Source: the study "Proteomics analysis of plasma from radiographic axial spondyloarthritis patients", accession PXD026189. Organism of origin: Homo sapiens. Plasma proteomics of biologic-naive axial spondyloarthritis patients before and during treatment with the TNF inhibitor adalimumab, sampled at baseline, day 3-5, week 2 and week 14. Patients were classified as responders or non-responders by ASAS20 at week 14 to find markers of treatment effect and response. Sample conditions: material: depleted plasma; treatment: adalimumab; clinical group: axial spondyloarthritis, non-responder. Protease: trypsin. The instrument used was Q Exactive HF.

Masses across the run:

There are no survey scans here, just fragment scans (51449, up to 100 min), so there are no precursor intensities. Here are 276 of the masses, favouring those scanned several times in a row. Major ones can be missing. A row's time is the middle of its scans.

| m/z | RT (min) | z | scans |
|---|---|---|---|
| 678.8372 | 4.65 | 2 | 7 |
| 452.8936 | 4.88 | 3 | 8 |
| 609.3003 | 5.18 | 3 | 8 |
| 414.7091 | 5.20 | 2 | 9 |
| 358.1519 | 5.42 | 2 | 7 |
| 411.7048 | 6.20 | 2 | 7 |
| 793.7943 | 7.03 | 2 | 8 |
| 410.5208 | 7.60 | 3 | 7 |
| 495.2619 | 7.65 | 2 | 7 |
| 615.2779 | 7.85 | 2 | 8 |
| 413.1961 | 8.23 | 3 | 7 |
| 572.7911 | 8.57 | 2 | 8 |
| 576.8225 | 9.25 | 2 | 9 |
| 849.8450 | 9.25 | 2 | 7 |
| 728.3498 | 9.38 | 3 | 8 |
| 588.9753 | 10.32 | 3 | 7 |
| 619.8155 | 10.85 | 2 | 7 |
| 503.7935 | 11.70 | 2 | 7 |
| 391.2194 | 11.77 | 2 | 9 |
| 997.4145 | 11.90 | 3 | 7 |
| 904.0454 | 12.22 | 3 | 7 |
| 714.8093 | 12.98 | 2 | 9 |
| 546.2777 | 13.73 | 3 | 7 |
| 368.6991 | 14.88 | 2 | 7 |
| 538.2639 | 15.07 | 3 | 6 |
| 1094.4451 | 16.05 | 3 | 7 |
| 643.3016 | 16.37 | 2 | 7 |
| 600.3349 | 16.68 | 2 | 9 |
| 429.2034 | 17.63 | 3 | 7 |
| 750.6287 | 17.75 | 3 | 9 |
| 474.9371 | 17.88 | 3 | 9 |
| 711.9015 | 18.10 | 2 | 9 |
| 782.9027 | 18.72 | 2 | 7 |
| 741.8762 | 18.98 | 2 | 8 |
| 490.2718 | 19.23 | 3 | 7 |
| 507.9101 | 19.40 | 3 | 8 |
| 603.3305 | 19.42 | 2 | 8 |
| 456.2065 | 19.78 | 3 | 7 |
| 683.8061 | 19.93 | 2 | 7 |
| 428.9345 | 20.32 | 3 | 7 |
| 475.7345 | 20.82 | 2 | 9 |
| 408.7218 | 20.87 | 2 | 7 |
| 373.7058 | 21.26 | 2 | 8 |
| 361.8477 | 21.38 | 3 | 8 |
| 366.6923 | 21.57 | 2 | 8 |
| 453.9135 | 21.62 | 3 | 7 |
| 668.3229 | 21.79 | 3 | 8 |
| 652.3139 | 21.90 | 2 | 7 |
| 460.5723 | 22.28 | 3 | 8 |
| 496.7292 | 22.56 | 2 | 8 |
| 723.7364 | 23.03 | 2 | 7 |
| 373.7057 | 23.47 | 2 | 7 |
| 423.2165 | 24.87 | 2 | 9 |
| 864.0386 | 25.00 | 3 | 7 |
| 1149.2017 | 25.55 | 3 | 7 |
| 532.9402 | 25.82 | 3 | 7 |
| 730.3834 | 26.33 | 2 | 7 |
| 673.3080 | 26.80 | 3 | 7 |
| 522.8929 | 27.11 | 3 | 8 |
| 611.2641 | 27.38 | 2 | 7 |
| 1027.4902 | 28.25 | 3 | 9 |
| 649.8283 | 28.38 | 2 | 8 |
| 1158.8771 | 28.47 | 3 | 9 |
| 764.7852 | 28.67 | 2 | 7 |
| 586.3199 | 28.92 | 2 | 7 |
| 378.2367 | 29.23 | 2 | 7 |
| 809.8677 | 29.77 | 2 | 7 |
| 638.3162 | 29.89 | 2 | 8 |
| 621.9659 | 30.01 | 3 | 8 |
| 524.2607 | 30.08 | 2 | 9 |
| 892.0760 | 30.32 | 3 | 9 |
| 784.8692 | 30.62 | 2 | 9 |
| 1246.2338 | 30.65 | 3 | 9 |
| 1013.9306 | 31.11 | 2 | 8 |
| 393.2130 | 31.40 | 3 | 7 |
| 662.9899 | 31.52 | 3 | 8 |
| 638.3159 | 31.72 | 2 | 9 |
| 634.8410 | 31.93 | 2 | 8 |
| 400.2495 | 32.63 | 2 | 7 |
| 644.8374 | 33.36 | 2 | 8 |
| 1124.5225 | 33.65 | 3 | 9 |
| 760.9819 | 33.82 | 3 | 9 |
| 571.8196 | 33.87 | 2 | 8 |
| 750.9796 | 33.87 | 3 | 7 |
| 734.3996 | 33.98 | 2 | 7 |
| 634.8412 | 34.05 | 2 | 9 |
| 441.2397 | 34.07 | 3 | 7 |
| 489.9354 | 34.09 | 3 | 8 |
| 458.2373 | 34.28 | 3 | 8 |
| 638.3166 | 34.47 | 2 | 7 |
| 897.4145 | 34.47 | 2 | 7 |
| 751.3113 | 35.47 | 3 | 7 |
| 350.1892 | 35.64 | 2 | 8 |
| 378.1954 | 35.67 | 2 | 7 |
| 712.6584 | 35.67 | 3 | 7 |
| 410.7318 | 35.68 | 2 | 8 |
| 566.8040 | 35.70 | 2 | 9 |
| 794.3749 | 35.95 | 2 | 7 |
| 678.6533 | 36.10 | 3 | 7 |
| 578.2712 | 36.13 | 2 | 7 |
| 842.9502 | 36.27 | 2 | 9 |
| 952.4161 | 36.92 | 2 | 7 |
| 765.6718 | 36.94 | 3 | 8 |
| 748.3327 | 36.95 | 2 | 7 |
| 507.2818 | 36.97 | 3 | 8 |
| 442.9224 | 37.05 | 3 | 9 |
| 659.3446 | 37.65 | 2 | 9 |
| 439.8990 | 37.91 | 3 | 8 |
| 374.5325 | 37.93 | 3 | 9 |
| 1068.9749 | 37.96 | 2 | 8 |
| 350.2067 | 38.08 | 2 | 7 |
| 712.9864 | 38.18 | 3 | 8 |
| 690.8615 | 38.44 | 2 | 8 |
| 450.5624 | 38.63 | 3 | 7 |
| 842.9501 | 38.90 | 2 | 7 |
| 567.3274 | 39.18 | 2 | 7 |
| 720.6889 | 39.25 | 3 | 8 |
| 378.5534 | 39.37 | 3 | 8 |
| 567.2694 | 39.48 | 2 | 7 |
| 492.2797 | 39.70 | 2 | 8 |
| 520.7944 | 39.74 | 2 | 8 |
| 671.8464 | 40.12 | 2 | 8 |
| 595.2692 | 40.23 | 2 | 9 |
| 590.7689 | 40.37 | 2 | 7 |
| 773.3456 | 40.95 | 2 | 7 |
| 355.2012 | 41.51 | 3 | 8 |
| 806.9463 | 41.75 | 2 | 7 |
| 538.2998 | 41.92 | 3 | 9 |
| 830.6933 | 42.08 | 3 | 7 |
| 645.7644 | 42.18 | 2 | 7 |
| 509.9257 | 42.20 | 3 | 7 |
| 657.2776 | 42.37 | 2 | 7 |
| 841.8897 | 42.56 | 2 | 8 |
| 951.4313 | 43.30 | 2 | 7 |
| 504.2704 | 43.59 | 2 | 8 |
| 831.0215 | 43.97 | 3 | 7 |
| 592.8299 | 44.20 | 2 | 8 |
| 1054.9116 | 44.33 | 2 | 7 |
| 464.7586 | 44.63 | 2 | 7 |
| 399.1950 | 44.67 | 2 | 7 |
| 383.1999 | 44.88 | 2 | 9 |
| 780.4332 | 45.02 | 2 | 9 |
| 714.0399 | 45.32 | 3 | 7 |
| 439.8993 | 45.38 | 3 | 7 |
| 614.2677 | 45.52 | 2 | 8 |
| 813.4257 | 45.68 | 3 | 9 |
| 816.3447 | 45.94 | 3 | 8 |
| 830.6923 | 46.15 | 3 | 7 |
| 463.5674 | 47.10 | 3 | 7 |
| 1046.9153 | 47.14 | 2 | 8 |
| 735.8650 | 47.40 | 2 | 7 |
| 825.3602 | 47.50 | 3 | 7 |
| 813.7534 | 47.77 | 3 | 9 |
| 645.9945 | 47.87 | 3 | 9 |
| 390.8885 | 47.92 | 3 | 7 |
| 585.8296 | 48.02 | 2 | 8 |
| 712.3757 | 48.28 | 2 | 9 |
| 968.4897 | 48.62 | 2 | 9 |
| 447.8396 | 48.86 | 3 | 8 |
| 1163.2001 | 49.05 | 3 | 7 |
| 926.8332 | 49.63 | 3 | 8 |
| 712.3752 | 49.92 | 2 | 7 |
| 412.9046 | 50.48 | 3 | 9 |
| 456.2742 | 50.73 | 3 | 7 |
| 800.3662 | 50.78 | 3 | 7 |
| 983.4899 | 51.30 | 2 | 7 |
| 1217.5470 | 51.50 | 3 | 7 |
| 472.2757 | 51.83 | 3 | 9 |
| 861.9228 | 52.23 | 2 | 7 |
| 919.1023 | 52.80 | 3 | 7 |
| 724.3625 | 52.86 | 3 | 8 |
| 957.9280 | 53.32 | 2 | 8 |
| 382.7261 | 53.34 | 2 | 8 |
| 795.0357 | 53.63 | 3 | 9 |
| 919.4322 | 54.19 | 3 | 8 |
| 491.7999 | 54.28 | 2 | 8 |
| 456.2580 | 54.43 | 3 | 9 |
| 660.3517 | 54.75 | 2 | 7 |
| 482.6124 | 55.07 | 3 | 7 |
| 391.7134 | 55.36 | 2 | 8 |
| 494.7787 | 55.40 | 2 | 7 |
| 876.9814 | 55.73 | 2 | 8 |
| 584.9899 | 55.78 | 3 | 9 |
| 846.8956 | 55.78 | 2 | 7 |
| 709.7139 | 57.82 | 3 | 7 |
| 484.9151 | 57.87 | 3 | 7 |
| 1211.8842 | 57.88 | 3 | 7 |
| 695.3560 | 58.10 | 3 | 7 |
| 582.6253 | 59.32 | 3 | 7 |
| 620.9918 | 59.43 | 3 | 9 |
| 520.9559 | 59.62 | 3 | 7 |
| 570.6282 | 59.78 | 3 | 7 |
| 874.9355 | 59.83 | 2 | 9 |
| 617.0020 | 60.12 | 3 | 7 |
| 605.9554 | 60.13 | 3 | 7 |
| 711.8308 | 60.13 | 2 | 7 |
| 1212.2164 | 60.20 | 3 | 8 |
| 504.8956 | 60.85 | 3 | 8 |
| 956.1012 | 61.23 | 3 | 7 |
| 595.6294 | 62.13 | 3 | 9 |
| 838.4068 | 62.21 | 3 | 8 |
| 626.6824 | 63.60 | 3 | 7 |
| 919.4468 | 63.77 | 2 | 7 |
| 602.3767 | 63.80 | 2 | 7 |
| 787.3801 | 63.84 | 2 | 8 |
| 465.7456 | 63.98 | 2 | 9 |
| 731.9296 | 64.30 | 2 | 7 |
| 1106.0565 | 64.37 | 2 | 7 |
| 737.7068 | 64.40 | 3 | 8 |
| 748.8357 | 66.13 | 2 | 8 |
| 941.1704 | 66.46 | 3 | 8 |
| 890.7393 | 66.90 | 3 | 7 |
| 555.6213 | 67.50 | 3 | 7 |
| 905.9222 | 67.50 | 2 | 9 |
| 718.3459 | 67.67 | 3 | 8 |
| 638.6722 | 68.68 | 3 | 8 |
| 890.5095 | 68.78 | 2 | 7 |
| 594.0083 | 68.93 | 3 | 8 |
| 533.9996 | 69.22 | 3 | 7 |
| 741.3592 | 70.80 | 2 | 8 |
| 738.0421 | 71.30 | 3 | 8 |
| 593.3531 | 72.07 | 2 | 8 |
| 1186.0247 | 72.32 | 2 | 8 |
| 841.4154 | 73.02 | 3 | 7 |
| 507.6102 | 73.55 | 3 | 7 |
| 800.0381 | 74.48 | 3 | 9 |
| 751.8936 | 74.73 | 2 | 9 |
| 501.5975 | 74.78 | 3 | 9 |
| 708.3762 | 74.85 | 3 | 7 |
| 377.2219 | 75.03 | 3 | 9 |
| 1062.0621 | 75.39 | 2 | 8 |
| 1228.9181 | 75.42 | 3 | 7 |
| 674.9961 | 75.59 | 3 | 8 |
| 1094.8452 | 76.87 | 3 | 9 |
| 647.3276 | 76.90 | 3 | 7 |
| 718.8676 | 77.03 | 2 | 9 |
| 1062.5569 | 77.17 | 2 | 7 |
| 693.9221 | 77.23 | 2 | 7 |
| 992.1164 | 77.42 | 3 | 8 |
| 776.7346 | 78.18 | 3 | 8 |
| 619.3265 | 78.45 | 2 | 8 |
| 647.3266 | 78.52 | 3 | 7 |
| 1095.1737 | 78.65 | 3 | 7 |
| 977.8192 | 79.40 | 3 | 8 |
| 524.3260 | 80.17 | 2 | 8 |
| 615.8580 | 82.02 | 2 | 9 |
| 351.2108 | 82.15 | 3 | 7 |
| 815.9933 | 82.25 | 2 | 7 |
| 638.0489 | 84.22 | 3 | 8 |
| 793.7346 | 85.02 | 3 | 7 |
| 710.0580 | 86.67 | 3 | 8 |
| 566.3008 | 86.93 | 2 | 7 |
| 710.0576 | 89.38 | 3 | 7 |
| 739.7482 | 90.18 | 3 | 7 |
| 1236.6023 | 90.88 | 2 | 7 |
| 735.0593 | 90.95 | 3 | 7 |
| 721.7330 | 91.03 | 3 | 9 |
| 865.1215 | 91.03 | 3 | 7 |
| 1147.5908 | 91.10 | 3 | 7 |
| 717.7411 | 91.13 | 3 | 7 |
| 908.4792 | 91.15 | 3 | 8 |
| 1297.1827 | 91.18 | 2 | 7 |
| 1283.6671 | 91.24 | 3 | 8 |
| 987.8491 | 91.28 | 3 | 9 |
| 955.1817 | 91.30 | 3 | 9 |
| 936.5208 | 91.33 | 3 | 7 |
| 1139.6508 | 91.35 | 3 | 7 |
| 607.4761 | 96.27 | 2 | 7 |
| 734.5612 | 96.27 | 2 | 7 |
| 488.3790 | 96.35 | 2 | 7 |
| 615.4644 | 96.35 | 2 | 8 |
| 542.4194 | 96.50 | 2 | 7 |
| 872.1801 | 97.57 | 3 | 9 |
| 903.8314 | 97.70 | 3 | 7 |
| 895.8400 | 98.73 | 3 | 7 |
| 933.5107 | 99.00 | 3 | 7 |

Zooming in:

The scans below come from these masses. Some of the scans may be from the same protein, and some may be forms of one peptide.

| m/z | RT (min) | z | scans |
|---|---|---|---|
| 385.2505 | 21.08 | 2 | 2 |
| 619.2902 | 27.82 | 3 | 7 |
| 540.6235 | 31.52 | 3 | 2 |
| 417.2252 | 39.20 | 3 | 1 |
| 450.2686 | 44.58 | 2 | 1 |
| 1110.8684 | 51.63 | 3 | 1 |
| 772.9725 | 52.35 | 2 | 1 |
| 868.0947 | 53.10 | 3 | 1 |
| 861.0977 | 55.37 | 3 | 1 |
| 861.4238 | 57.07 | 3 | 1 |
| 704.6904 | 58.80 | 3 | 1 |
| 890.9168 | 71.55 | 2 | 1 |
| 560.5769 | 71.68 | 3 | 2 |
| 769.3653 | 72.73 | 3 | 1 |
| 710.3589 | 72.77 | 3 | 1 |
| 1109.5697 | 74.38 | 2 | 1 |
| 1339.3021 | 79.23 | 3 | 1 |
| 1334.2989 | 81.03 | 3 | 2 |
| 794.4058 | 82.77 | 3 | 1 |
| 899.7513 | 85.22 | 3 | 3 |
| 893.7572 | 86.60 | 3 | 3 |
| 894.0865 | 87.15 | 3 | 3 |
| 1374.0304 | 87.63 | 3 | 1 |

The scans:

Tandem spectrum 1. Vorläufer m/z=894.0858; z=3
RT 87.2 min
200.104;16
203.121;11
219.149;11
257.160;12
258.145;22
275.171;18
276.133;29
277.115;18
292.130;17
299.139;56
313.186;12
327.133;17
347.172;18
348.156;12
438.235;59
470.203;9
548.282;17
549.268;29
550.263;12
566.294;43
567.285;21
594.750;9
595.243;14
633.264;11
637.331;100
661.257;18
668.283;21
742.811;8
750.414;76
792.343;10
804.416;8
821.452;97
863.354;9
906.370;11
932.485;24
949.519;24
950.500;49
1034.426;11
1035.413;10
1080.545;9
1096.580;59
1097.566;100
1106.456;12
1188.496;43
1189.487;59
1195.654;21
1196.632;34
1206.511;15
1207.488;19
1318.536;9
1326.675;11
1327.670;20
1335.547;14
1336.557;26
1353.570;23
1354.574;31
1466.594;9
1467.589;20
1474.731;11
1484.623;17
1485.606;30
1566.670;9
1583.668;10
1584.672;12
Annotation: 275.171 [y2 +QK], 438.235 [y3 +Y], 566.294 [y4 +Q], 637.331 [y5 +A], 750.414 [y6 +L], 821.452 [y7 +A], 950.500 [y8 +Q[+0.9840]], 1097.566 [y9 +F], 1196.632 [y10 +V], 1327.670 [y11 +M], 1474.731 [y12 +F], 327.133 [b2 +YY], 661.257 [b6], 906.370 [b9 +GST], 1034.426 [b10 +Q], 1206.511 [b12 +AT], 1353.570 [b13 +F], 1484.623 [b14 +M], 1583.668 [b15 +V], 257.160 [y2-H2O], 258.145 [y2-NH3], 548.282 [y4-H2O], 549.268 [y4-NH3], 804.416 [y7-NH3], 1080.545 [y9-NH3], 1188.496 [b12-H2O], 1189.487 [b12-NH3], 1335.547 [b13-H2O], 1336.557 [b13-NH3], 1466.594 [b14-H2O], 1467.589 [b14-NH3], 1566.670 [b15-NH3], 299.139 [a2], 633.264 [a6], 200.104 [int QA], 292.130 [int QY], 313.186 [int LAQ], 348.156 [int FQ[+0.9840]A], 1354.574 [b13 iso1], 1584.672 [b15 iso1]
Matches:
#1 YYGGGYGSTQATFMVFQ[+0.9840]ALAQYQK [high]
From: Complement C3 (C3, P01024)

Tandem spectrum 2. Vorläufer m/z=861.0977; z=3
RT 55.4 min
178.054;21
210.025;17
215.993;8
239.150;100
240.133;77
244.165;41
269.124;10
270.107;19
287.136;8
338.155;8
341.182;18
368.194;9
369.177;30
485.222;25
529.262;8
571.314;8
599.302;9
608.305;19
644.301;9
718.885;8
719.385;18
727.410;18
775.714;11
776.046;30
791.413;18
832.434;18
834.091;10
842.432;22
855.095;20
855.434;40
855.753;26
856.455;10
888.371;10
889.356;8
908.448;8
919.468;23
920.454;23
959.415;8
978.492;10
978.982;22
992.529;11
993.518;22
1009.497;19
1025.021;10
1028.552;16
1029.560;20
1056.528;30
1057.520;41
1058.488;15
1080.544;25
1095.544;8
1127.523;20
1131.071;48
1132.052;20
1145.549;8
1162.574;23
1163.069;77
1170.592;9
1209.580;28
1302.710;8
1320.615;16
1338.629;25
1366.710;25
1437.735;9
Annotation: 791.413 [y7], 920.454 [y8 +Q[+0.9840]], 1057.520 [y9 +H], 529.262 [y9++], 1170.592 [y10 +I], 1366.710 [y12 +PV], 719.385 [y13++ +A], 978.982 [y17++], 1163.069 [y21++], 775.714 [y21+++], 727.410 [y7-CH4SO], 856.455 [y8-CH4SO], 993.518 [y9-CH4SO], 1131.071 [y21-CH4SO++], 239.150 [b2-H2O], 240.133 [b2-NH3], 608.305 [b6-NH3], 855.095 [precursor-H2O+++], 855.434 [precursor-NH3+++], 270.107 [int PDG], 341.182 [int KPD], 369.177 [int PDGV]
Matches:
#1 QKPDGVFQEDAPVIHQ[+0.9840]EM[+15.9949]IGGLR [high]
From: Complement C3 (C3, P01024)

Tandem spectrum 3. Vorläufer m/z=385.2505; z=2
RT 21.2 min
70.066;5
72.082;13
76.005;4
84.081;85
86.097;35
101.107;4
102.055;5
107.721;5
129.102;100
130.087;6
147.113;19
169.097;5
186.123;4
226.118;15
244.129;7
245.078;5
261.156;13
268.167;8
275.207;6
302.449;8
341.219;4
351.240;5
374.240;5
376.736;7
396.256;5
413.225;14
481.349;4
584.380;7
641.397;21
Annotation: 147.113 [y1 +K], 261.156 [y2 +N], 374.240 [y3 +L], 584.380 [y5 +PL], 641.397 [y6 +G], 186.123 [b2 +KG], 396.256 [b4 +PL], 129.102 [y1-H2O], 130.087 [y1-NH3], 244.129 [y2-NH3], 169.097 [b2-NH3], 101.107 [a1], 376.736 [precursor-NH3++], 268.167 [int GPL], 341.219 [int LLN], 70.066 [P immonium], 84.081 [K-NH3 immonium], 86.097 [L/I immonium]
Matches:
#1 KGPLLNK [very high]
From: Complement C3 (C3, P01024)

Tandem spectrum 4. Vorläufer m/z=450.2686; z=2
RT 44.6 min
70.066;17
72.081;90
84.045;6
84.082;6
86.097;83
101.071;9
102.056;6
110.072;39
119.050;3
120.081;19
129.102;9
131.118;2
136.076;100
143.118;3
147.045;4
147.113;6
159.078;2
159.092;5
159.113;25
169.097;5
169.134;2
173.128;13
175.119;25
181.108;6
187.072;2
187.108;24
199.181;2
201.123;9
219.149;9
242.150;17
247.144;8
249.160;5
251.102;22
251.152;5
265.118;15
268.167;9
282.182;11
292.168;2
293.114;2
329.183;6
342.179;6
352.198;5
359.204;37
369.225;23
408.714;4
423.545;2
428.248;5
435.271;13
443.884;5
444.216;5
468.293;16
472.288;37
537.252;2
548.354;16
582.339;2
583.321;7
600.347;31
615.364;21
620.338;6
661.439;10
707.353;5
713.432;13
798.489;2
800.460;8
Annotation: 175.119 [y1 +R], 359.204 [y3 +PS], 472.288 [y4 +L], 600.347 [y5 +Q], 713.432 [y6 +I], 800.460 [y7 +S], 187.108 [b2 +VS], 428.248 [b4 +IQ], 342.179 [y3-NH3], 582.339 [y5-H2O], 583.321 [y5-NH3], 169.097 [b2-H2O], 282.182 [b3-H2O], 159.113 [a2], 173.128 [int SI-CO], 201.123 [int SI], 242.150 [int IQ], 329.183 [int SIQ], 70.066 [P immonium], 72.081 [V immonium], 84.045 [Q-NH3 immonium], 86.097 [L/I immonium], 101.071 [Q immonium]
Matches:
#1 VSIQLPSR [low]
#2 VSLQLPSR [low]
The sequence fits with Ile and with Leu.
From: Complement C3 (C3, P01024)

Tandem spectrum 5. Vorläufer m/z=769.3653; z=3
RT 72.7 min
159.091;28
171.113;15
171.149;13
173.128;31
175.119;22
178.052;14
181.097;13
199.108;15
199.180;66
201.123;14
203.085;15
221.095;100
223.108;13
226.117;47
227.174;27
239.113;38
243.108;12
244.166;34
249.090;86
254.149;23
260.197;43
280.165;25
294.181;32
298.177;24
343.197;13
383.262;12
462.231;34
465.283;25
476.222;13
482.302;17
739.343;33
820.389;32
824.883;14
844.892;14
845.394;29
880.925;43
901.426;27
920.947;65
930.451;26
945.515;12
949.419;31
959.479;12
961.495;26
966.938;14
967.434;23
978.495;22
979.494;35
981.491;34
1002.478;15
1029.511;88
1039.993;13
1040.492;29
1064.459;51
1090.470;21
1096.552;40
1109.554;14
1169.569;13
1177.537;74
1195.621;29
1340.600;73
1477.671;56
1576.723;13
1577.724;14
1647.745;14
Annotation: 462.231 [y3 +WEK], 820.389 [y6 +TEQ], 949.419 [y7 +E], 1064.459 [y8 +D], 1177.537 [y9 +L], 1340.600 [y10 +Y], 1477.671 [y11 +H], 739.343 [y11++], 1576.723 [y12 +V], 1647.745 [y13 +A], 880.925 [y14++ +I], 930.451 [y15++ +V], 1029.511 [y17++ +PT], 249.090 [b2 +M[+15.9949]T], 223.108 [y3-NH3++], 221.095 [a2], 171.113 [int AV], 173.128 [int TV-CO], 181.097 [int TP-H2O], 199.108 [int TP], 201.123 [int TV], 280.165 [int PTV-H2O], 298.177 [int PTV], 383.262 [int VIAV], 159.091 [W immonium], 1577.724 [y12 iso1]
Matches:
#1 M[+15.9949]TPTVIAVHYLDETEQWEK [high]
From: Complement C3 (C3, P01024)

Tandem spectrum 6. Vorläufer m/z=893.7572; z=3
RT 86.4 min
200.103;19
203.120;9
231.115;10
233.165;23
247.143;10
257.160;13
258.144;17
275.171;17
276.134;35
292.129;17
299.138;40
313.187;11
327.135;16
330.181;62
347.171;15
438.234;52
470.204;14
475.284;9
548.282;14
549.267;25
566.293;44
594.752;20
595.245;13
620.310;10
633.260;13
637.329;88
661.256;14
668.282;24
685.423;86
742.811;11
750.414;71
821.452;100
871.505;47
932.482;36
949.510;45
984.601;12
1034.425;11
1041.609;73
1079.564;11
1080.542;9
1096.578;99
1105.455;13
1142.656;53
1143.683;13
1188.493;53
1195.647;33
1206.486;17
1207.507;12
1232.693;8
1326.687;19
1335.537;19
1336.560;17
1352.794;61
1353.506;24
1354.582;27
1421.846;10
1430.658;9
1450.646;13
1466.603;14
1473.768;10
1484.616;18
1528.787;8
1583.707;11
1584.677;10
Against scan 1, the neutral mass is about 0.99 Da lighter. Recurring here: scan 1's b10, b14, y2, y3, y4, y5, y6 and y7. Shifted by that mass: that scan's y8 to 949.510, y9 to 1096.578, y10 to 1195.647, y11 to 1326.687, y12 to 1473.768.
Annotation: 275.171 [y2 +QK], 438.234 [y3 +Y], 566.293 [y4 +Q], 637.329 [y5 +A], 750.414 [y6 +L], 821.452 [y7 +A], 949.510 [y8 +Q], 1096.578 [y9 +F], 1195.647 [y10 +V], 1326.687 [y11 +M], 1473.768 [y12 +F], 327.135 [b2 +YY], 661.256 [b6], 1034.425 [b10], 1105.455 [b11 +A], 1484.616 [b14 +TFM], 257.160 [y2-H2O], 258.144 [y2-NH3], 548.282 [y4-H2O], 549.267 [y4-NH3], 620.310 [y5-NH3], 932.482 [y8-NH3], 1188.493 [b12-H2O], 1336.560 [b13-NH3], 1466.603 [b14-H2O], 299.138 [a2], 200.103 [int QA], 203.120 [int MV-CO], 231.115 [int MV], 247.143 [int VF], 276.134 [int FQ], 292.129 [int QY], 313.187 [int QAL], 347.171 [int FQA]
Matches:
#1 YYGGGYGSTQATFMVFQALAQYQK [very high]
From: Complement C3 (C3, P01024)

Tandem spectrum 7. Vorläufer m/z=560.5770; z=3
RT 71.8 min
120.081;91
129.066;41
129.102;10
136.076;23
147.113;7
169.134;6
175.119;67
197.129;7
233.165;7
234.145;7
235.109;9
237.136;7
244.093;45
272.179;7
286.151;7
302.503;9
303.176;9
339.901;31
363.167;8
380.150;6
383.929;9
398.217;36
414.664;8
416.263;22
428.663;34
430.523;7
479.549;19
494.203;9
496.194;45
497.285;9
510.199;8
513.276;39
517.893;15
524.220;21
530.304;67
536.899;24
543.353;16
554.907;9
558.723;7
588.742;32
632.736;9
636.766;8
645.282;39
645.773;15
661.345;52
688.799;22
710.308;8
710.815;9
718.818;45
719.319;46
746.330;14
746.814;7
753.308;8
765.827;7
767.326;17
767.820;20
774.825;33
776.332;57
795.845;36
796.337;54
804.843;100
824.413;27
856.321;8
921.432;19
Annotation: 175.119 [y1 +R], 303.176 [y2 +Q], 416.263 [y3 +L], 530.304 [y4 +N], 661.345 [y5 +M], 824.413 [y6 +Y], 588.742 [y9++ +E[+37.9469]AN], 645.282 [y10++ +L], 718.818 [y11++ +F], 479.549 [y11+++], 776.332 [y12++ +D], 517.893 [y12+++], 804.843 [y13++ +G], 536.899 [y13+++], 129.066 [b2 +AG], 244.093 [b3 +D], 856.321 [b8], 286.151 [y2-NH3], 513.276 [y4-NH3], 921.432 [y7-NH3], 636.766 [y10-NH3++], 710.308 [y11-NH3++], 767.326 [y12-H2O++], 767.820 [y12-NH3++], 795.845 [y13-H2O++], 796.337 [y13-NH3++], 554.907 [precursor-NH3+++], 120.081 [F immonium], 136.076 [Y immonium], 710.815 [y11-NH3++ iso1], 719.319 [y11++ iso1]
Matches:
#1 AGDFLEANYMNLQR with a calcium ion in place of two protons (+37.947 Da); the site is not settled [high]
From: Complement C3 (C3, P01024)

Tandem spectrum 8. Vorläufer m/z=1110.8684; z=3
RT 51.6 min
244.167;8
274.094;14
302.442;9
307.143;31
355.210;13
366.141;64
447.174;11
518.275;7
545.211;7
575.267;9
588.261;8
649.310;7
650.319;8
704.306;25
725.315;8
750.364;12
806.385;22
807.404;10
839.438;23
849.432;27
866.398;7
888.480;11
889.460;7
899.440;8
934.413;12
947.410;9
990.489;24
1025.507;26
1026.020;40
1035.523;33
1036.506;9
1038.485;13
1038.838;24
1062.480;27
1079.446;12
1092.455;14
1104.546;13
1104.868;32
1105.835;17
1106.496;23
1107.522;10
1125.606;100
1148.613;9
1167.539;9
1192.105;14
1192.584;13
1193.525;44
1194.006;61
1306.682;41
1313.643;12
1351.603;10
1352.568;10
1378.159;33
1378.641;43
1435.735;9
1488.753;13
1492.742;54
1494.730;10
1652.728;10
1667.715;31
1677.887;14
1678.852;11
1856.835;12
Annotation: 355.210 [y3 +HAK], 518.275 [y4 +Y], 649.310 [y5 +M], 750.364 [y6 +T], 849.432 [y7 +V], 1035.523 [y9 +SV], 1148.613 [y10 +L], 1306.682 [y12 +GT], 1435.735 [y13 +Q[+0.9840]], 1492.742 [y14 +G], 1677.887 [y16 +GK], 839.438 [y16++], 1192.105 [y23++], 1313.643 [y25++ +NE], 1378.159 [y26++ +E], 447.174 [b4], 575.267 [b5 +K], 704.306 [b6 +E], 947.410 [b8 +NE], 1351.603 [b12], 1652.728 [b15 +TAE], 1104.546 [precursor-H2O+++], 1104.868 [precursor-NH3+++], 650.319 [y5 iso1]
Matches:
#1 SEETKENEGFTVTAEGKGQ[+0.9840]GTLSVVTMYHAK as its M+1 isotope [high]
From: Complement C3 (C3, P01024)

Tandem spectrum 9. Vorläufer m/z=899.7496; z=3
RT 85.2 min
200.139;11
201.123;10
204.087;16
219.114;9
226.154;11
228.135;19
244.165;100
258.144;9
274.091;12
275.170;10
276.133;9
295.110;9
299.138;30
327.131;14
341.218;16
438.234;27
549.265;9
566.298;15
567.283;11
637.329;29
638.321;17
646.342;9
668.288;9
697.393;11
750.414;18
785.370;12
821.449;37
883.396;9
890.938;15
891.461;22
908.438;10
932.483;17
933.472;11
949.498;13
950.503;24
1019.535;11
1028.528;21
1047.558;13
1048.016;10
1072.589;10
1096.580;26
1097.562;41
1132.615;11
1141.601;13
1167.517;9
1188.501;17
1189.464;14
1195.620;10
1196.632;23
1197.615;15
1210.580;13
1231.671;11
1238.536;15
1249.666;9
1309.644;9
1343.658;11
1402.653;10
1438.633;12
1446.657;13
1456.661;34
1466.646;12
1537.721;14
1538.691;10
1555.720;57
Annotation: 275.170 [y2 +QK], 438.234 [y3 +Y], 566.298 [y4 +Q], 637.329 [y5 +A], 750.414 [y6 +L], 821.449 [y7 +A], 950.503 [y8 +Q[+0.9840]], 1097.562 [y9 +F], 1196.632 [y10 +V], 1343.658 [y11 +M[+15.9949]], 327.131 [b2 +YY], 258.144 [y2-NH3], 549.265 [y4-NH3], 933.472 [y8-NH3], 1188.501 [b12-H2O], 1189.464 [b12-NH3], 299.138 [a2]
Matches:
#1 YYGGGYGSTQATFM[+15.9949]VFQ[+0.9840]ALAQYQK as its M+1 isotope [high]
From: Complement C3 (C3, P01024)

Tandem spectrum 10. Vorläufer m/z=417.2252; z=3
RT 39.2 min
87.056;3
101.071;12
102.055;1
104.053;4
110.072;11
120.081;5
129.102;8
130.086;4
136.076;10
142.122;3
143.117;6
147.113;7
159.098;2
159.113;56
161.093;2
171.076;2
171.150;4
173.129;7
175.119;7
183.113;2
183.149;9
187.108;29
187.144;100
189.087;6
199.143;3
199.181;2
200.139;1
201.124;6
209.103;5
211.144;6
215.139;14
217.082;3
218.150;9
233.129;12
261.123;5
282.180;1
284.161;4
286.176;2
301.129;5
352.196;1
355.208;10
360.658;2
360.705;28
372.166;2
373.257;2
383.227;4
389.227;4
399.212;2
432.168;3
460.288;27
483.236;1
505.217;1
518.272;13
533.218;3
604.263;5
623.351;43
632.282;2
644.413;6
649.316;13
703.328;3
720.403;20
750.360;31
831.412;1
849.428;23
Annotation: 147.113 [y1 +K], 218.150 [y2 +A], 355.208 [y3 +H], 518.272 [y4 +Y], 649.316 [y5 +M], 750.360 [y6 +T], 849.428 [y7 +V], 215.139 [b2 +TL], 129.102 [y1-H2O], 130.086 [y1-NH3], 200.139 [y2-H2O], 201.124 [y2-NH3], 632.282 [y5-NH3], 831.412 [y7-H2O], 284.161 [b3-H2O], 383.227 [b4-H2O], 187.144 [a2], 159.113 [int SV-CO], 171.150 [int VV-CO], 187.108 [int SV], 199.143 [int VV], 209.103 [int HA], 286.176 [int SVV], 301.129 [int YH], 372.166 [int YHA], 432.168 [int MYH], 533.218 [int TMYH], 104.053 [M immonium], 110.072 [H immonium], 136.076 [Y immonium]
Matches:
#1 TLSVVTMYHAK [very high]
From: Complement C3 (C3, P01024)

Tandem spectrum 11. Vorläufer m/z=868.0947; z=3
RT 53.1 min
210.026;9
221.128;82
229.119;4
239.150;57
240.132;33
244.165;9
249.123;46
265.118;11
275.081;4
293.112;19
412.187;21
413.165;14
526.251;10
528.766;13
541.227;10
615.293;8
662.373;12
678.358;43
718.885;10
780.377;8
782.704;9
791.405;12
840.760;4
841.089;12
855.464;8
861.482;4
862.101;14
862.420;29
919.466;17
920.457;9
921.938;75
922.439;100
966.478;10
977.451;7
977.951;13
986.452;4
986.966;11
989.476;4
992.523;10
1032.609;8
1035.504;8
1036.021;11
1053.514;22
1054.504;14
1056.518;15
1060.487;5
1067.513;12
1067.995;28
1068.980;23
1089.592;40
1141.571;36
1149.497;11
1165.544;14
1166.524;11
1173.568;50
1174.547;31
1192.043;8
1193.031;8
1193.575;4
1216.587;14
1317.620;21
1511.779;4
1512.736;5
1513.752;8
Annotation: 662.373 [y6], 791.405 [y7 +E], 919.466 [y8 +Q], 1056.518 [y9 +H], 528.766 [y9++], 718.885 [y13++], 989.476 [y17++], 1067.513 [y19++ +GV], 1173.568 [y21++ +PD], 782.704 [y21+++], 526.251 [b5], 1166.524 [b10], 855.464 [y8-CH4SO], 992.523 [y9-CH4SO], 239.150 [b2-H2O], 240.132 [b2-NH3], 1149.497 [b10-NH3], 862.101 [precursor-H2O+++], 862.420 [precursor-NH3+++]
Matches:
#1 QKPDGVFQEDAPVIHQEM[+15.9949]IGGLR with a sodium ion in place of a proton (+21.982 Da) (unlocalised) [low]
From: Complement C3 (C3, P01024), if the peptide is right

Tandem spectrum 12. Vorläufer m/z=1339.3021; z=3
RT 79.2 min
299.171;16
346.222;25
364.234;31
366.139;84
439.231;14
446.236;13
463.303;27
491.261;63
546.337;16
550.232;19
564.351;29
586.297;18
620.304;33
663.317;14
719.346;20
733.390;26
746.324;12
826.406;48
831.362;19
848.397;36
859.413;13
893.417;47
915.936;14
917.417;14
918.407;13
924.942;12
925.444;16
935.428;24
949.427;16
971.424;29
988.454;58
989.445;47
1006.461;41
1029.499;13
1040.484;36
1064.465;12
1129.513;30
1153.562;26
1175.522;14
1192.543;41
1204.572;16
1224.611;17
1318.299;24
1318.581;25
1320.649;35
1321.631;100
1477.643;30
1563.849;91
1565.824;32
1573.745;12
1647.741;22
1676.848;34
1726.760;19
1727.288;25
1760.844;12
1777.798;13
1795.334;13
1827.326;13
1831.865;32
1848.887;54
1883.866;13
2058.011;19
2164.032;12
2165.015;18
Compared with scan 5, the neutral mass is about 1709.81 Da heavier. The peaks in common include scan 5's y7, y8, y11, y13 and y17++.
Annotation: 719.346 [y5], 949.427 [y7 +ET], 1064.465 [y8 +D], 1477.643 [y11 +HYL], 1647.741 [y13 +AV], 1760.844 [y14 +I], 2058.011 [y17 +PTV], 1029.499 [y17++], 1153.562 [y19++ +M[+15.9949]T], 1726.760 [y30++], 364.234 [b3 +HLI], 463.303 [b4 +V], 564.351 [b5 +T], 1777.798 [b32++], 346.222 [b3-H2O], 546.337 [b5-H2O], 971.424 [b18-NH3++]
Matches:
#1 HLIVTPSGC[+57.0215]GEQNM[+15.9949]IGM[+15.9949]TPTVIAVHYLDETEQWEK [high]
From: Complement C3 (C3, P01024)

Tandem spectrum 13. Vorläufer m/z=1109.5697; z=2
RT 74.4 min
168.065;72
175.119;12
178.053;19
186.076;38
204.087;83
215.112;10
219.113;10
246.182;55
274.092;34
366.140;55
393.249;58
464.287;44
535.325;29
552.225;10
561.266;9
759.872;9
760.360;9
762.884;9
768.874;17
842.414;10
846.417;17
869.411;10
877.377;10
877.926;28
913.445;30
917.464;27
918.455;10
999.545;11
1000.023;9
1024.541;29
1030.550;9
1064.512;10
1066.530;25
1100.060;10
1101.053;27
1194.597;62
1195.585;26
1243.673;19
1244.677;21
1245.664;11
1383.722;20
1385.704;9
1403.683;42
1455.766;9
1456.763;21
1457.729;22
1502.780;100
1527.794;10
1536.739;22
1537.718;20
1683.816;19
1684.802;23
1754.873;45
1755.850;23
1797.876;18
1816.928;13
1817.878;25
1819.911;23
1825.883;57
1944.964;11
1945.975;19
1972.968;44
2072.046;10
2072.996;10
Annotation: 246.182 [y2 +VK], 393.249 [y3 +F], 464.287 [y4 +A], 535.325 [y5 +A], 1024.541 [y10], 1456.763 [y13 +FRQ[+0.9840]], 1527.794 [y14 +A], 999.545 [y18++], 1194.597 [b10], 1536.739 [b14], 768.874 [b14++], 1683.816 [b15 +F], 842.414 [b15++], 1754.873 [b16 +A], 877.926 [b16++], 1825.883 [b17 +A], 913.445 [b17++], 1972.968 [b18 +F], 2072.046 [b19 +V], 759.872 [b14-H2O++], 760.360 [b14-NH3++], 869.411 [b16-NH3++], 1944.964 [a18], 1101.053 [precursor-NH3++], 219.113 [int AF], 561.266 [int PSSAFA], 1945.975 [a18 iso1]
Matches:
#1 GYTQQLAFRQ[+0.9840]PSSAFAAFVK [low]
#2 GYTQ[+0.9840]QLAFRQPSSAFAAFVK [very low]
#3 GYTQQ[+0.9840]LAFRQPSSAFAAFVK [very low]
The peaks do not settle the modification site.
From: Complement C3 (C3, P01024), if the peptide is right

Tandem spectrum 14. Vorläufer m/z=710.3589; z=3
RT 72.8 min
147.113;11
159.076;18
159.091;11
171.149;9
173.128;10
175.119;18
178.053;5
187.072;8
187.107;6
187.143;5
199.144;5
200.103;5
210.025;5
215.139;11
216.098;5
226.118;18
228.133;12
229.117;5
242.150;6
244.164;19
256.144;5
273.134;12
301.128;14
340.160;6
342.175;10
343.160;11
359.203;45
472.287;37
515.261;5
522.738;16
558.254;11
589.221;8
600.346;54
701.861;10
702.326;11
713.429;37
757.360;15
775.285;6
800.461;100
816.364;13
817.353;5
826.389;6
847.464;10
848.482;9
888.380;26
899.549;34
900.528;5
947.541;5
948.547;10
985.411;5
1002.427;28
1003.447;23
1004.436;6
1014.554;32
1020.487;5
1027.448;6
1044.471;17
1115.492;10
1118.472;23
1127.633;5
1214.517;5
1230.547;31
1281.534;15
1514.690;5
Annotation: 175.119 [y1 +R], 359.203 [y3 +PS], 472.287 [y4 +L], 600.346 [y5 +Q], 713.429 [y6 +L], 800.461 [y7 +S], 1014.554 [y9 +DV], 1127.633 [y10 +L], 187.072 [b2 +DA], 888.380 [b8], 1002.427 [b9 +N], 558.254 [b10++ +L], 1230.547 [b11 +D], 342.175 [y3-NH3], 228.133 [y4-NH3++], 159.076 [a2], 187.107 [int VS], 229.117 [int LD], 242.150 [int LQ], 343.160 [int NLD]
Matches:
#1 DAPD[-18.0106]HQELNLDVSLQLPSR [low]
#2 DAPDHQE[-18.0106]LNLDVSLQLPSR [very low]
The peaks do not settle the modification site.
From: Complement C3 (C3, P01024), if the peptide is right

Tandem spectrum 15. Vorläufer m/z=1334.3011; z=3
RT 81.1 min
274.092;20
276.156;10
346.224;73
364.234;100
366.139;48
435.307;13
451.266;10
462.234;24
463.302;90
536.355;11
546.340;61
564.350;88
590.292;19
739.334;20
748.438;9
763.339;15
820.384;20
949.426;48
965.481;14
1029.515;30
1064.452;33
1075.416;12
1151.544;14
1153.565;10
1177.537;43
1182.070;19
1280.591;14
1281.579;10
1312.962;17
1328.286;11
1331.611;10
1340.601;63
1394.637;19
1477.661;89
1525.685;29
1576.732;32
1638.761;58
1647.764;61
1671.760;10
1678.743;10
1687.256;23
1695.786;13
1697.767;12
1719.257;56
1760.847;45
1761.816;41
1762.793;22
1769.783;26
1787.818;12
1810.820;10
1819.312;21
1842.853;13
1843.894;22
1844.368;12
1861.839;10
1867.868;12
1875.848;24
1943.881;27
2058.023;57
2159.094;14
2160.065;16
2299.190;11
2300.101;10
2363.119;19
Relative to scan 12, this peptide measures about 15.00 Da lighter. Shared peaks include scan 12's y7, y8, y11, y13, y14, y17, y17++ and y19++. Shifted by that mass, divided by the ion's charge: that scan's y30++ to 1719.257.
Annotation: 276.156 [y2 +EK], 462.234 [y3 +W], 590.292 [y4 +Q], 820.384 [y6 +TE], 949.426 [y7 +E], 1064.452 [y8 +D], 1177.537 [y9 +L], 1340.601 [y10 +Y], 1477.661 [y11 +H], 739.334 [y11++], 1576.732 [y12 +V], 1647.764 [y13 +A], 1760.847 [y14 +I], 2058.023 [y17 +PTV], 1029.515 [y17++], 1153.565 [y19++ +M[+15.9949]T], 2363.119 [y20 +G], 1182.070 [y20++], 1719.257 [y30++], 1769.783 [y31++ +T], 1819.312 [y32++ +V], 1875.848 [y33++ +I], 364.234 [b3 +HLI], 463.302 [b4 +V], 564.350 [b5 +T], 748.438 [b7 +PS], 965.481 [b9 +GC[+57.0215]], 1151.544 [b11 +GE], 1280.591 [b12 +Q[+0.9840]], 1394.637 [b13 +N], 1525.685 [b14 +M], 763.339 [b14++], 1638.761 [b15 +I], 1695.786 [b16 +G], 1943.881 [b18 +M[+15.9949]T], 1810.820 [y32-NH3++], 346.224 [b3-H2O], 546.340 [b5-H2O], 1678.743 [b16-NH3], 1697.767 [b31-NH3++], 1761.816 [b32-NH3++], 435.307 [a4], 536.355 [a5], 1312.962 [precursor-CH4SO+++], 1328.286 [precursor-H2O+++]
Matches:
#1 HLIVTPSGC[+57.0215]GEQ[+0.9840]NMIGM[+15.9949]TPTVIAVHYLDETEQWEK [high]
From: Complement C3 (C3, P01024)

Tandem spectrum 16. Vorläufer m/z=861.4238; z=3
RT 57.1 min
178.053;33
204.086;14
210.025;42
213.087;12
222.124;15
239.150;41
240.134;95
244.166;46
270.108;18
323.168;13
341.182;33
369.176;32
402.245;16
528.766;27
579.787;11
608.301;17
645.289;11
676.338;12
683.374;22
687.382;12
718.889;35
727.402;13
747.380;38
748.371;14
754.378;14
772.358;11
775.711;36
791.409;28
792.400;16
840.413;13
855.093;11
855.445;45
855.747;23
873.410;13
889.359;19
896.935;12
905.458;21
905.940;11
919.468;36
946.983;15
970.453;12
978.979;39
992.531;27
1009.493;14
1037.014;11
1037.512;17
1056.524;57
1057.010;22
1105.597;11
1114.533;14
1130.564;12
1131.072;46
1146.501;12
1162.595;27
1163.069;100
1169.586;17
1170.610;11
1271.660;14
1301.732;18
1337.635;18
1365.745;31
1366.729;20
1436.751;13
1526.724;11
Compared with scan 2, the neutral mass is about 0.98 Da heavier. Shared peaks include that scan's y7, y17++, y21++ and y21+++.
Annotation: 402.245 [y4], 791.409 [y7 +EM[+15.9949]I], 919.468 [y8 +Q], 1056.524 [y9 +H], 528.766 [y9++], 1365.745 [y12 +PVI], 683.374 [y12++], 1436.751 [y13 +A], 718.889 [y13++], 905.458 [y16++ +Q[+0.9840]ED], 978.979 [y17++ +F], 1057.010 [y19++ +GV], 1114.533 [y20++ +D], 1163.069 [y21++ +P], 775.711 [y21+++], 1146.501 [b10], 1526.724 [b14], 323.168 [y6-NH3++], 992.531 [y9-CH4SO], 1301.732 [y12-CH4SO], 896.935 [y16-NH3++], 946.983 [y17-CH4SO++], 970.453 [y17-NH3++], 1131.072 [y21-CH4SO++], 240.134 [b2-H2O], 608.301 [b6-H2O], 855.747 [precursor-NH3+++], 213.087 [int PD], 270.108 [int PDG], 341.182 [int KPD], 369.176 [int PDGV], 645.289 [int PDGVFQ[+0.9840]]
Matches:
#1 Q[+0.9840]KPDGVFQ[+0.9840]EDAPVIHQEM[+15.9949]IGGLR [high]
From: Complement C3 (C3, P01024)

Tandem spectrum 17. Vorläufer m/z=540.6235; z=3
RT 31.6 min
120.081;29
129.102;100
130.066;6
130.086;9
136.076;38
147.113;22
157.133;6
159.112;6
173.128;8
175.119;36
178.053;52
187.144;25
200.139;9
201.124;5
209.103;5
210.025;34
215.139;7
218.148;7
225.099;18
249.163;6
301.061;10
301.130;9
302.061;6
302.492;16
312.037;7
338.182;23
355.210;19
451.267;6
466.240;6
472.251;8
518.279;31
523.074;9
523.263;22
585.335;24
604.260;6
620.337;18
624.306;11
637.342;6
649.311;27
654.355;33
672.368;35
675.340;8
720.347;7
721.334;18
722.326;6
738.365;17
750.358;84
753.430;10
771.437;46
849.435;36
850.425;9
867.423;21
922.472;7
Relative to scan 10, the neutral mass is about 370.19 Da heavier. Shared peaks include that scan's y1, y2, y3, y4, y5, y6 and y7. Moved by the same mass: that scan's b2 to 585.335 (b6 here).
Annotation: 147.113 [y1 +K], 218.148 [y2 +A], 355.210 [y3 +H], 518.279 [y4 +Y], 649.311 [y5 +M], 750.358 [y6 +T], 849.435 [y7 +V], 472.251 [b5], 585.335 [b6 +L], 672.368 [b7 +S], 771.437 [b8 +V], 129.102 [y1-H2O], 130.086 [y1-NH3], 200.139 [y2-H2O], 201.124 [y2-NH3], 338.182 [y3-NH3], 466.240 [y8-NH3++], 654.355 [b7-H2O], 753.430 [b8-H2O], 187.144 [int TL-CO], 209.103 [int HA], 215.139 [int TL], 301.130 [int YH], 136.076 [Y immonium]
Matches:
#1 KGQGTLSVVTMYHAK [very high]
From: Complement C3 (C3, P01024)

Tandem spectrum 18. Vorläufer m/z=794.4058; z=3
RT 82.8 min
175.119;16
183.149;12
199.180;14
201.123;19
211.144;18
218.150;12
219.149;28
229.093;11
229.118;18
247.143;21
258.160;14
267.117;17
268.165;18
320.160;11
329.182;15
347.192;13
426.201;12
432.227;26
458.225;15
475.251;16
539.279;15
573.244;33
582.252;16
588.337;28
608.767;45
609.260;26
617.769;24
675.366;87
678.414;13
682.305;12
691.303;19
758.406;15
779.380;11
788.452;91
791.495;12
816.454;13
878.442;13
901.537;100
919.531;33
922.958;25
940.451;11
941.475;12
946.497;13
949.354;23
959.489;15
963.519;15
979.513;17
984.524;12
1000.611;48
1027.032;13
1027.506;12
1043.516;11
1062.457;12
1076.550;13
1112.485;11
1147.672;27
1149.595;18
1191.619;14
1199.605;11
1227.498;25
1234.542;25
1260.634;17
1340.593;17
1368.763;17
Annotation: 218.150 [y2 +AK], 347.192 [y3 +E], 475.251 [y4 +Q], 588.337 [y5 +L], 675.366 [y6 +S], 788.452 [y7 +I], 901.537 [y8 +L], 1000.611 [y9 +V], 1147.672 [y10 +F], 229.093 [b2 +NN], 949.354 [b8], 1062.457 [b9 +L], 582.252 [b10++ +T], 1234.542 [b11 +A], 617.769 [b11++], 691.303 [b12++ +F], 201.123 [y2-NH3], 329.182 [y3-H2O], 458.225 [y4-NH3], 573.244 [b10-H2O++], 608.767 [b11-H2O++], 609.260 [b11-NH3++], 682.305 [b12-H2O++], 219.149 [int FV-CO], 247.143 [int FV], 320.160 [int TAF]
Matches:
#1 NNNEKDM[+31.9898]ALTAFVLISLQEAK [high]
From: Complement C3 (C3, P01024)

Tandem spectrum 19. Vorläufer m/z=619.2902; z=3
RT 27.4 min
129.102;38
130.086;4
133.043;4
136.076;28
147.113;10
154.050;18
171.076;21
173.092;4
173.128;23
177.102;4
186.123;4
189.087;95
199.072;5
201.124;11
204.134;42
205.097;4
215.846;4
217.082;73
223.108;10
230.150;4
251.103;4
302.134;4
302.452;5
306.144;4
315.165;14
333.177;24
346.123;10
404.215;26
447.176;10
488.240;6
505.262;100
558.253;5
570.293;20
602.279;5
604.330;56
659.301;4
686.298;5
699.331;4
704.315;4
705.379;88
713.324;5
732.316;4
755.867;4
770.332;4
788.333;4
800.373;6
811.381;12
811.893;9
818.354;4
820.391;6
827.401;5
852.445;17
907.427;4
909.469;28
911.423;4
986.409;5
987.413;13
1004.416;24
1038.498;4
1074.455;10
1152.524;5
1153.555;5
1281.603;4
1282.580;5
Annotation: 147.113 [y1 +K], 204.134 [y2 +G], 333.177 [y3 +E], 404.215 [y4 +A], 505.262 [y5 +T], 604.330 [y6 +V], 705.379 [y7 +T], 852.445 [y8 +F], 909.469 [y9 +G], 1281.603 [y12 +ENE], 755.867 [y14++ +TK], 820.391 [y15++ +E], 217.082 [b2 +SE], 346.123 [b3 +E], 447.176 [b4 +T], 704.315 [b6 +KE], 818.354 [b7 +N], 1004.416 [b9 +EG], 129.102 [y1-H2O], 130.086 [y1-NH3], 186.123 [y2-H2O], 315.165 [y3-H2O], 488.240 [y5-NH3], 811.381 [y15-H2O++], 199.072 [b2-H2O], 686.298 [b6-H2O], 986.409 [b9-H2O], 189.087 [a2], 173.092 [int TA], 173.128 [int TV-CO], 177.102 [int GF-CO], 201.124 [int TV], 205.097 [int GF], 230.150 [int TK], 302.134 [int TAE], 306.144 [int GFT]
Matches:
#1 SEETKENEGFTVTAEGK [very high]
From: Complement C3 (C3, P01024)

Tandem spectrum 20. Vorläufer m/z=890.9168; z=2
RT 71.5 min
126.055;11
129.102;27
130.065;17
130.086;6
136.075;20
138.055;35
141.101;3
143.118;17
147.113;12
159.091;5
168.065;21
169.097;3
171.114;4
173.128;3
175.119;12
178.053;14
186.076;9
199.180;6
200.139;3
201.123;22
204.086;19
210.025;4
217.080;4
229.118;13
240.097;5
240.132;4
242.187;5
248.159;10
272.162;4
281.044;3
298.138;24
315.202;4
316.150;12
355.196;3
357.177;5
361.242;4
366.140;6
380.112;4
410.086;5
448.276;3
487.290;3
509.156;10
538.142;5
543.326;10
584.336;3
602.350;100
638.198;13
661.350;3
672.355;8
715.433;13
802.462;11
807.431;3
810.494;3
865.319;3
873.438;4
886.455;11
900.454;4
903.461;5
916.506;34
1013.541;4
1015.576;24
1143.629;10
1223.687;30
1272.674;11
Annotation: 147.113 [y1 +K], 248.159 [y2 +T], 361.242 [y3 +I], 448.276 [y4 +S], 602.350 [y6 +PG], 715.433 [y7 +L], 802.462 [y8 +S], 916.506 [y9 +N], 1015.576 [y10 +V], 1143.629 [y11 +Q], 1272.674 [y12 +E], 229.118 [b2 +DI], 380.112 [b3 +C[+47.9847]], 509.156 [b4 +E], 638.198 [b5 +E], 865.319 [b7 +QV], 129.102 [y1-H2O], 130.086 [y1-NH3], 487.290 [y5-H2O], 584.336 [y6-H2O], 201.123 [a2], 281.044 [int C[+47.9847]E], 355.196 [int SLPG], 357.177 [int EQV], 410.086 [int C[+47.9847]EE], 538.142 [int C[+47.9847]EEQ]
Matches:
#1 DIC[+47.9847]EEQVNSLPGSITK [high]
From: Complement C3 (C3, P01024)

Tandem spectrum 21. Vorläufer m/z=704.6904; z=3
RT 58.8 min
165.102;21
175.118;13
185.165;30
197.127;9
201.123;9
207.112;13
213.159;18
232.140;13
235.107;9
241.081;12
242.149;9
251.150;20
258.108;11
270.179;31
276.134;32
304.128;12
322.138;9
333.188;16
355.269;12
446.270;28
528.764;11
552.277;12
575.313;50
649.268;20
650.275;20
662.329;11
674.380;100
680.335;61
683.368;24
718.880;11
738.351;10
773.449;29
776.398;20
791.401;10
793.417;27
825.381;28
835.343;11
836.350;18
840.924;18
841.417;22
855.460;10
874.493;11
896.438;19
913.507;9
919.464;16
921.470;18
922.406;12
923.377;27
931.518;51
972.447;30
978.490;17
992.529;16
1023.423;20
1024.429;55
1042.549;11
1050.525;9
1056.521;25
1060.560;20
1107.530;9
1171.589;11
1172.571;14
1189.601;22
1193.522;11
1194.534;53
Relative to scan 16, the neutral mass is about 470.20 Da lighter. Shared peaks include scan 16's y7, y8, y9++, y12++ and y13++. Shifted by that mass: that scan's b14 to 1056.521 (b10 here).
Annotation: 175.118 [y1 +R], 791.401 [y7], 919.464 [y8 +Q], 528.764 [y9++ +H], 683.368 [y12++ +PVI], 718.880 [y13++ +A], 776.398 [y14++ +D], 840.924 [y15++ +E], 978.490 [y17++ +FQ], 1056.521 [b10], 855.460 [y8-CH4SO], 992.529 [y9-CH4SO], 896.438 [y16-NH3++]
Matches:
#1 GVFQEDAPVIHQEM[+15.9949]IGGLR [high]
From: Complement C3 (C3, P01024)

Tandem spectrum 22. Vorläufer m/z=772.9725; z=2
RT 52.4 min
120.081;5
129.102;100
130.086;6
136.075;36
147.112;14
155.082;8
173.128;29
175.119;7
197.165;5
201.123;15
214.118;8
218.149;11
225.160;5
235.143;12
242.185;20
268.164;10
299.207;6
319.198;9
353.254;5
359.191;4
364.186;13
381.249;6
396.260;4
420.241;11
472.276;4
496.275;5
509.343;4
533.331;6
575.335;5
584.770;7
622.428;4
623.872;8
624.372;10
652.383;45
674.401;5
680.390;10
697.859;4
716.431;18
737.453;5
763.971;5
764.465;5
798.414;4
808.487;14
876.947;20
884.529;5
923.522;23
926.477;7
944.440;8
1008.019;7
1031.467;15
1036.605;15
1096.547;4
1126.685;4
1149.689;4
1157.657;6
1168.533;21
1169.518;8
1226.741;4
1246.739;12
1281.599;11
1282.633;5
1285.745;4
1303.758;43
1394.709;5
Relative to scan 3, the neutral mass is about 775.44 Da heavier. Recurring here: that scan's y1. Moved by the same mass: scan 3's y2 to 1036.605 (y9 here), y3 to 1149.689 (y10 here).
Annotation: 147.112 [y1 +K], 218.149 [y2 +A], 319.198 [y3 +T], 420.241 [y4 +T], 533.331 [y5 +L], 680.390 [y6 +F], 808.487 [y7 +K], 923.522 [y8 +N[+0.9840]], 1036.605 [y9 +L], 1149.689 [y10 +L], 1246.739 [y11 +P], 623.872 [y11++], 1303.758 [y12 +G], 652.383 [y12++], 716.431 [y13++ +K], 242.185 [b2 +LK], 299.207 [b3 +G], 396.260 [b4 +P], 509.343 [b5 +L], 622.428 [b6 +L], 737.453 [b7 +N[+0.9840]], 1226.741 [b11], 129.102 [y1-H2O], 130.086 [y1-NH3], 201.123 [y2-NH3], 1285.745 [y12-H2O], 225.160 [b2-NH3], 763.971 [precursor-H2O++], 764.465 [precursor-NH3++], 155.082 [int GP], 268.164 [int GPL], 381.249 [int GPLL], 120.081 [F immonium], 624.372 [y11++ iso1]
Matches:
#1 LKGPLLN[+0.9840]KFLTTAK [very high]
From: Complement C3 (C3, P01024)

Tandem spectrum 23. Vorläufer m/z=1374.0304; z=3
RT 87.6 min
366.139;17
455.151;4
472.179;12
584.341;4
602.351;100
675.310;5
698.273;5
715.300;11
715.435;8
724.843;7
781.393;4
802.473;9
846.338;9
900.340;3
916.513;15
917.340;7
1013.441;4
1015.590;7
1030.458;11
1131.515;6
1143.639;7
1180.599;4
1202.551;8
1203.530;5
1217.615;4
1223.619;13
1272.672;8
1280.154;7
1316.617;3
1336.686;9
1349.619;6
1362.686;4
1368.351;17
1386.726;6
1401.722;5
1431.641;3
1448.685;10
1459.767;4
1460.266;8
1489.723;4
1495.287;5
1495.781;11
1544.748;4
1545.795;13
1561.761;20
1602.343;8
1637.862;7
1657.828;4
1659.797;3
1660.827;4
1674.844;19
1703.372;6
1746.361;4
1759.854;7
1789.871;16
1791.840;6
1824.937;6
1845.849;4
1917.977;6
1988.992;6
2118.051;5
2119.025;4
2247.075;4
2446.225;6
Against scan 20, this peptide measures about 2339.25 Da heavier. Recurring here: that scan's y6, y7, y8, y9, y10, y11 and y12.
Annotation: 602.351 [y6], 715.435 [y7 +L], 802.473 [y8 +S], 916.513 [y9 +N], 1015.590 [y10 +V], 1143.639 [y11 +Q], 1272.672 [y12 +E], 1401.722 [y13 +E], 1789.871 [y16 +DIC[+57.0215]], 1917.977 [y17 +K], 1988.992 [y18 +A], 2118.051 [y19 +E], 1336.686 [y24++], 1459.767 [y26++ +FV], 1495.287 [y27++ +A], 1545.795 [y28++ +T], 1602.343 [y29++ +L], 1637.862 [y30++ +A], 1703.372 [y31++ +M], 1824.937 [y33++ +KD], 472.179 [b4], 715.300 [b6 +KD], 846.338 [b7 +M], 1030.458 [b9 +AL], 1131.515 [b10 +T], 1202.551 [b11 +A], 1349.619 [b12 +F], 675.310 [b12++], 1448.685 [b13 +V], 724.843 [b13++], 1561.761 [b14 +L], 781.393 [b14++], 1674.844 [b15 +I], 2446.225 [b22], 1223.619 [b22++], 1280.154 [b23++ +I], 1659.797 [b29++], 1759.854 [b31++ +SL], 584.341 [y6-H2O], 455.151 [b4-NH3], 698.273 [b6-NH3], 900.340 [b8-NH3], 1013.441 [b9-NH3], 1431.641 [b13-NH3], 1544.748 [b14-NH3], 1657.828 [b15-NH3], 1368.351 [precursor-NH3+++], 1460.266 [y26++ iso1], 1495.781 [y27++ iso1]
Matches:
#1 NNNEKDMALTAFVLISLQEAKDIC[+57.0215]EEQVNSLPGSITK [very high]
From: Complement C3 (C3, P01024)

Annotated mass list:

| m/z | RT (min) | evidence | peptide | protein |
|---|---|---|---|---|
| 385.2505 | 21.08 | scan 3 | KGPLLNK | C3 |
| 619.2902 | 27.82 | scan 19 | SEETKENEGFTVTAEGK | C3 |
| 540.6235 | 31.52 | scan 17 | KGQGTLSVVTMYHAK | C3 |
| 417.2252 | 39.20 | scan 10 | TLSVVTMYHAK | C3 |
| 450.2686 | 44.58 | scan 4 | VSIQLPSR (I or L uncertain) | C3 |
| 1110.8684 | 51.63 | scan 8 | SEETKENEGFTVTAEGKGQ[+0.9840]GTLSVVTMYHAK as its M+1 isotope | C3 |
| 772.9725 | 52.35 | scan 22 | LKGPLLN[+0.9840]KFLTTAK | C3 |
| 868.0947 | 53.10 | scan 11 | QKPDGVFQEDAPVIHQEM[+15.9949]IGGLR, carrying a sodium ion in place of a proton (+21.982 Da) at an undetermined site (only a guess) | C3, if the peptide is right |
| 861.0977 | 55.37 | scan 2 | QKPDGVFQEDAPVIHQ[+0.9840]EM[+15.9949]IGGLR | C3 |
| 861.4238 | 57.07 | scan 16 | Q[+0.9840]KPDGVFQ[+0.9840]EDAPVIHQEM[+15.9949]IGGLR | C3 |
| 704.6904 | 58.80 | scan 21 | GVFQEDAPVIHQEM[+15.9949]IGGLR | C3 |
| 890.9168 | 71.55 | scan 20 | DIC[+47.9847]EEQVNSLPGSITK | C3 |
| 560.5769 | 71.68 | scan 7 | AGDFLEANYMNLQR with a calcium ion in place of two protons (+37.947 Da) (unlocalised) | C3 |
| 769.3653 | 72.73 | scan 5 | M[+15.9949]TPTVIAVHYLDETEQWEK | C3 |
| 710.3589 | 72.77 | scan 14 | DAPD[-18.0106]HQELNLDVSLQLPSR (only a guess) | C3, if the peptide is right |
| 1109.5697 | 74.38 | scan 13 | GYTQQLAFRQ[+0.9840]PSSAFAAFVK (only a guess) | C3, if the peptide is right |
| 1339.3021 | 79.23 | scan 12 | HLIVTPSGC[+57.0215]GEQNM[+15.9949]IGM[+15.9949]TPTVIAVHYLDETEQWEK | C3 |
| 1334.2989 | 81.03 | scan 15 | HLIVTPSGC[+57.0215]GEQ[+0.9840]NMIGM[+15.9949]TPTVIAVHYLDETEQWEK | C3 |
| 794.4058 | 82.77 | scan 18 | NNNEKDM[+31.9898]ALTAFVLISLQEAK | C3 |
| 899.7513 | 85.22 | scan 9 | YYGGGYGSTQATFM[+15.9949]VFQ[+0.9840]ALAQYQK as its M+1 isotope | C3 |
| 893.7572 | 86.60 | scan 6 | YYGGGYGSTQATFMVFQALAQYQK | C3 |
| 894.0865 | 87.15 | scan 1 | YYGGGYGSTQATFMVFQ[+0.9840]ALAQYQK | C3 |
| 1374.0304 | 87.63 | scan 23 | NNNEKDMALTAFVLISLQEAKDIC[+57.0215]EEQVNSLPGSITK | C3 |

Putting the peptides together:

- Scans 1, 2, 3, 4, 5, 6, 7, 8, 9, 10, 12, 15, 16, 17, 18, 19, 20, 21, 22 and 23: 16 peptides of Complement C3 (C3, P01024). These scans cover residues 1002-1036, 1112-1185, 1202-1215, 1261-1284, 1296-1303 and 1321-1351 of its 1663 residues. Scans 11, 13 and 14 may belong here too.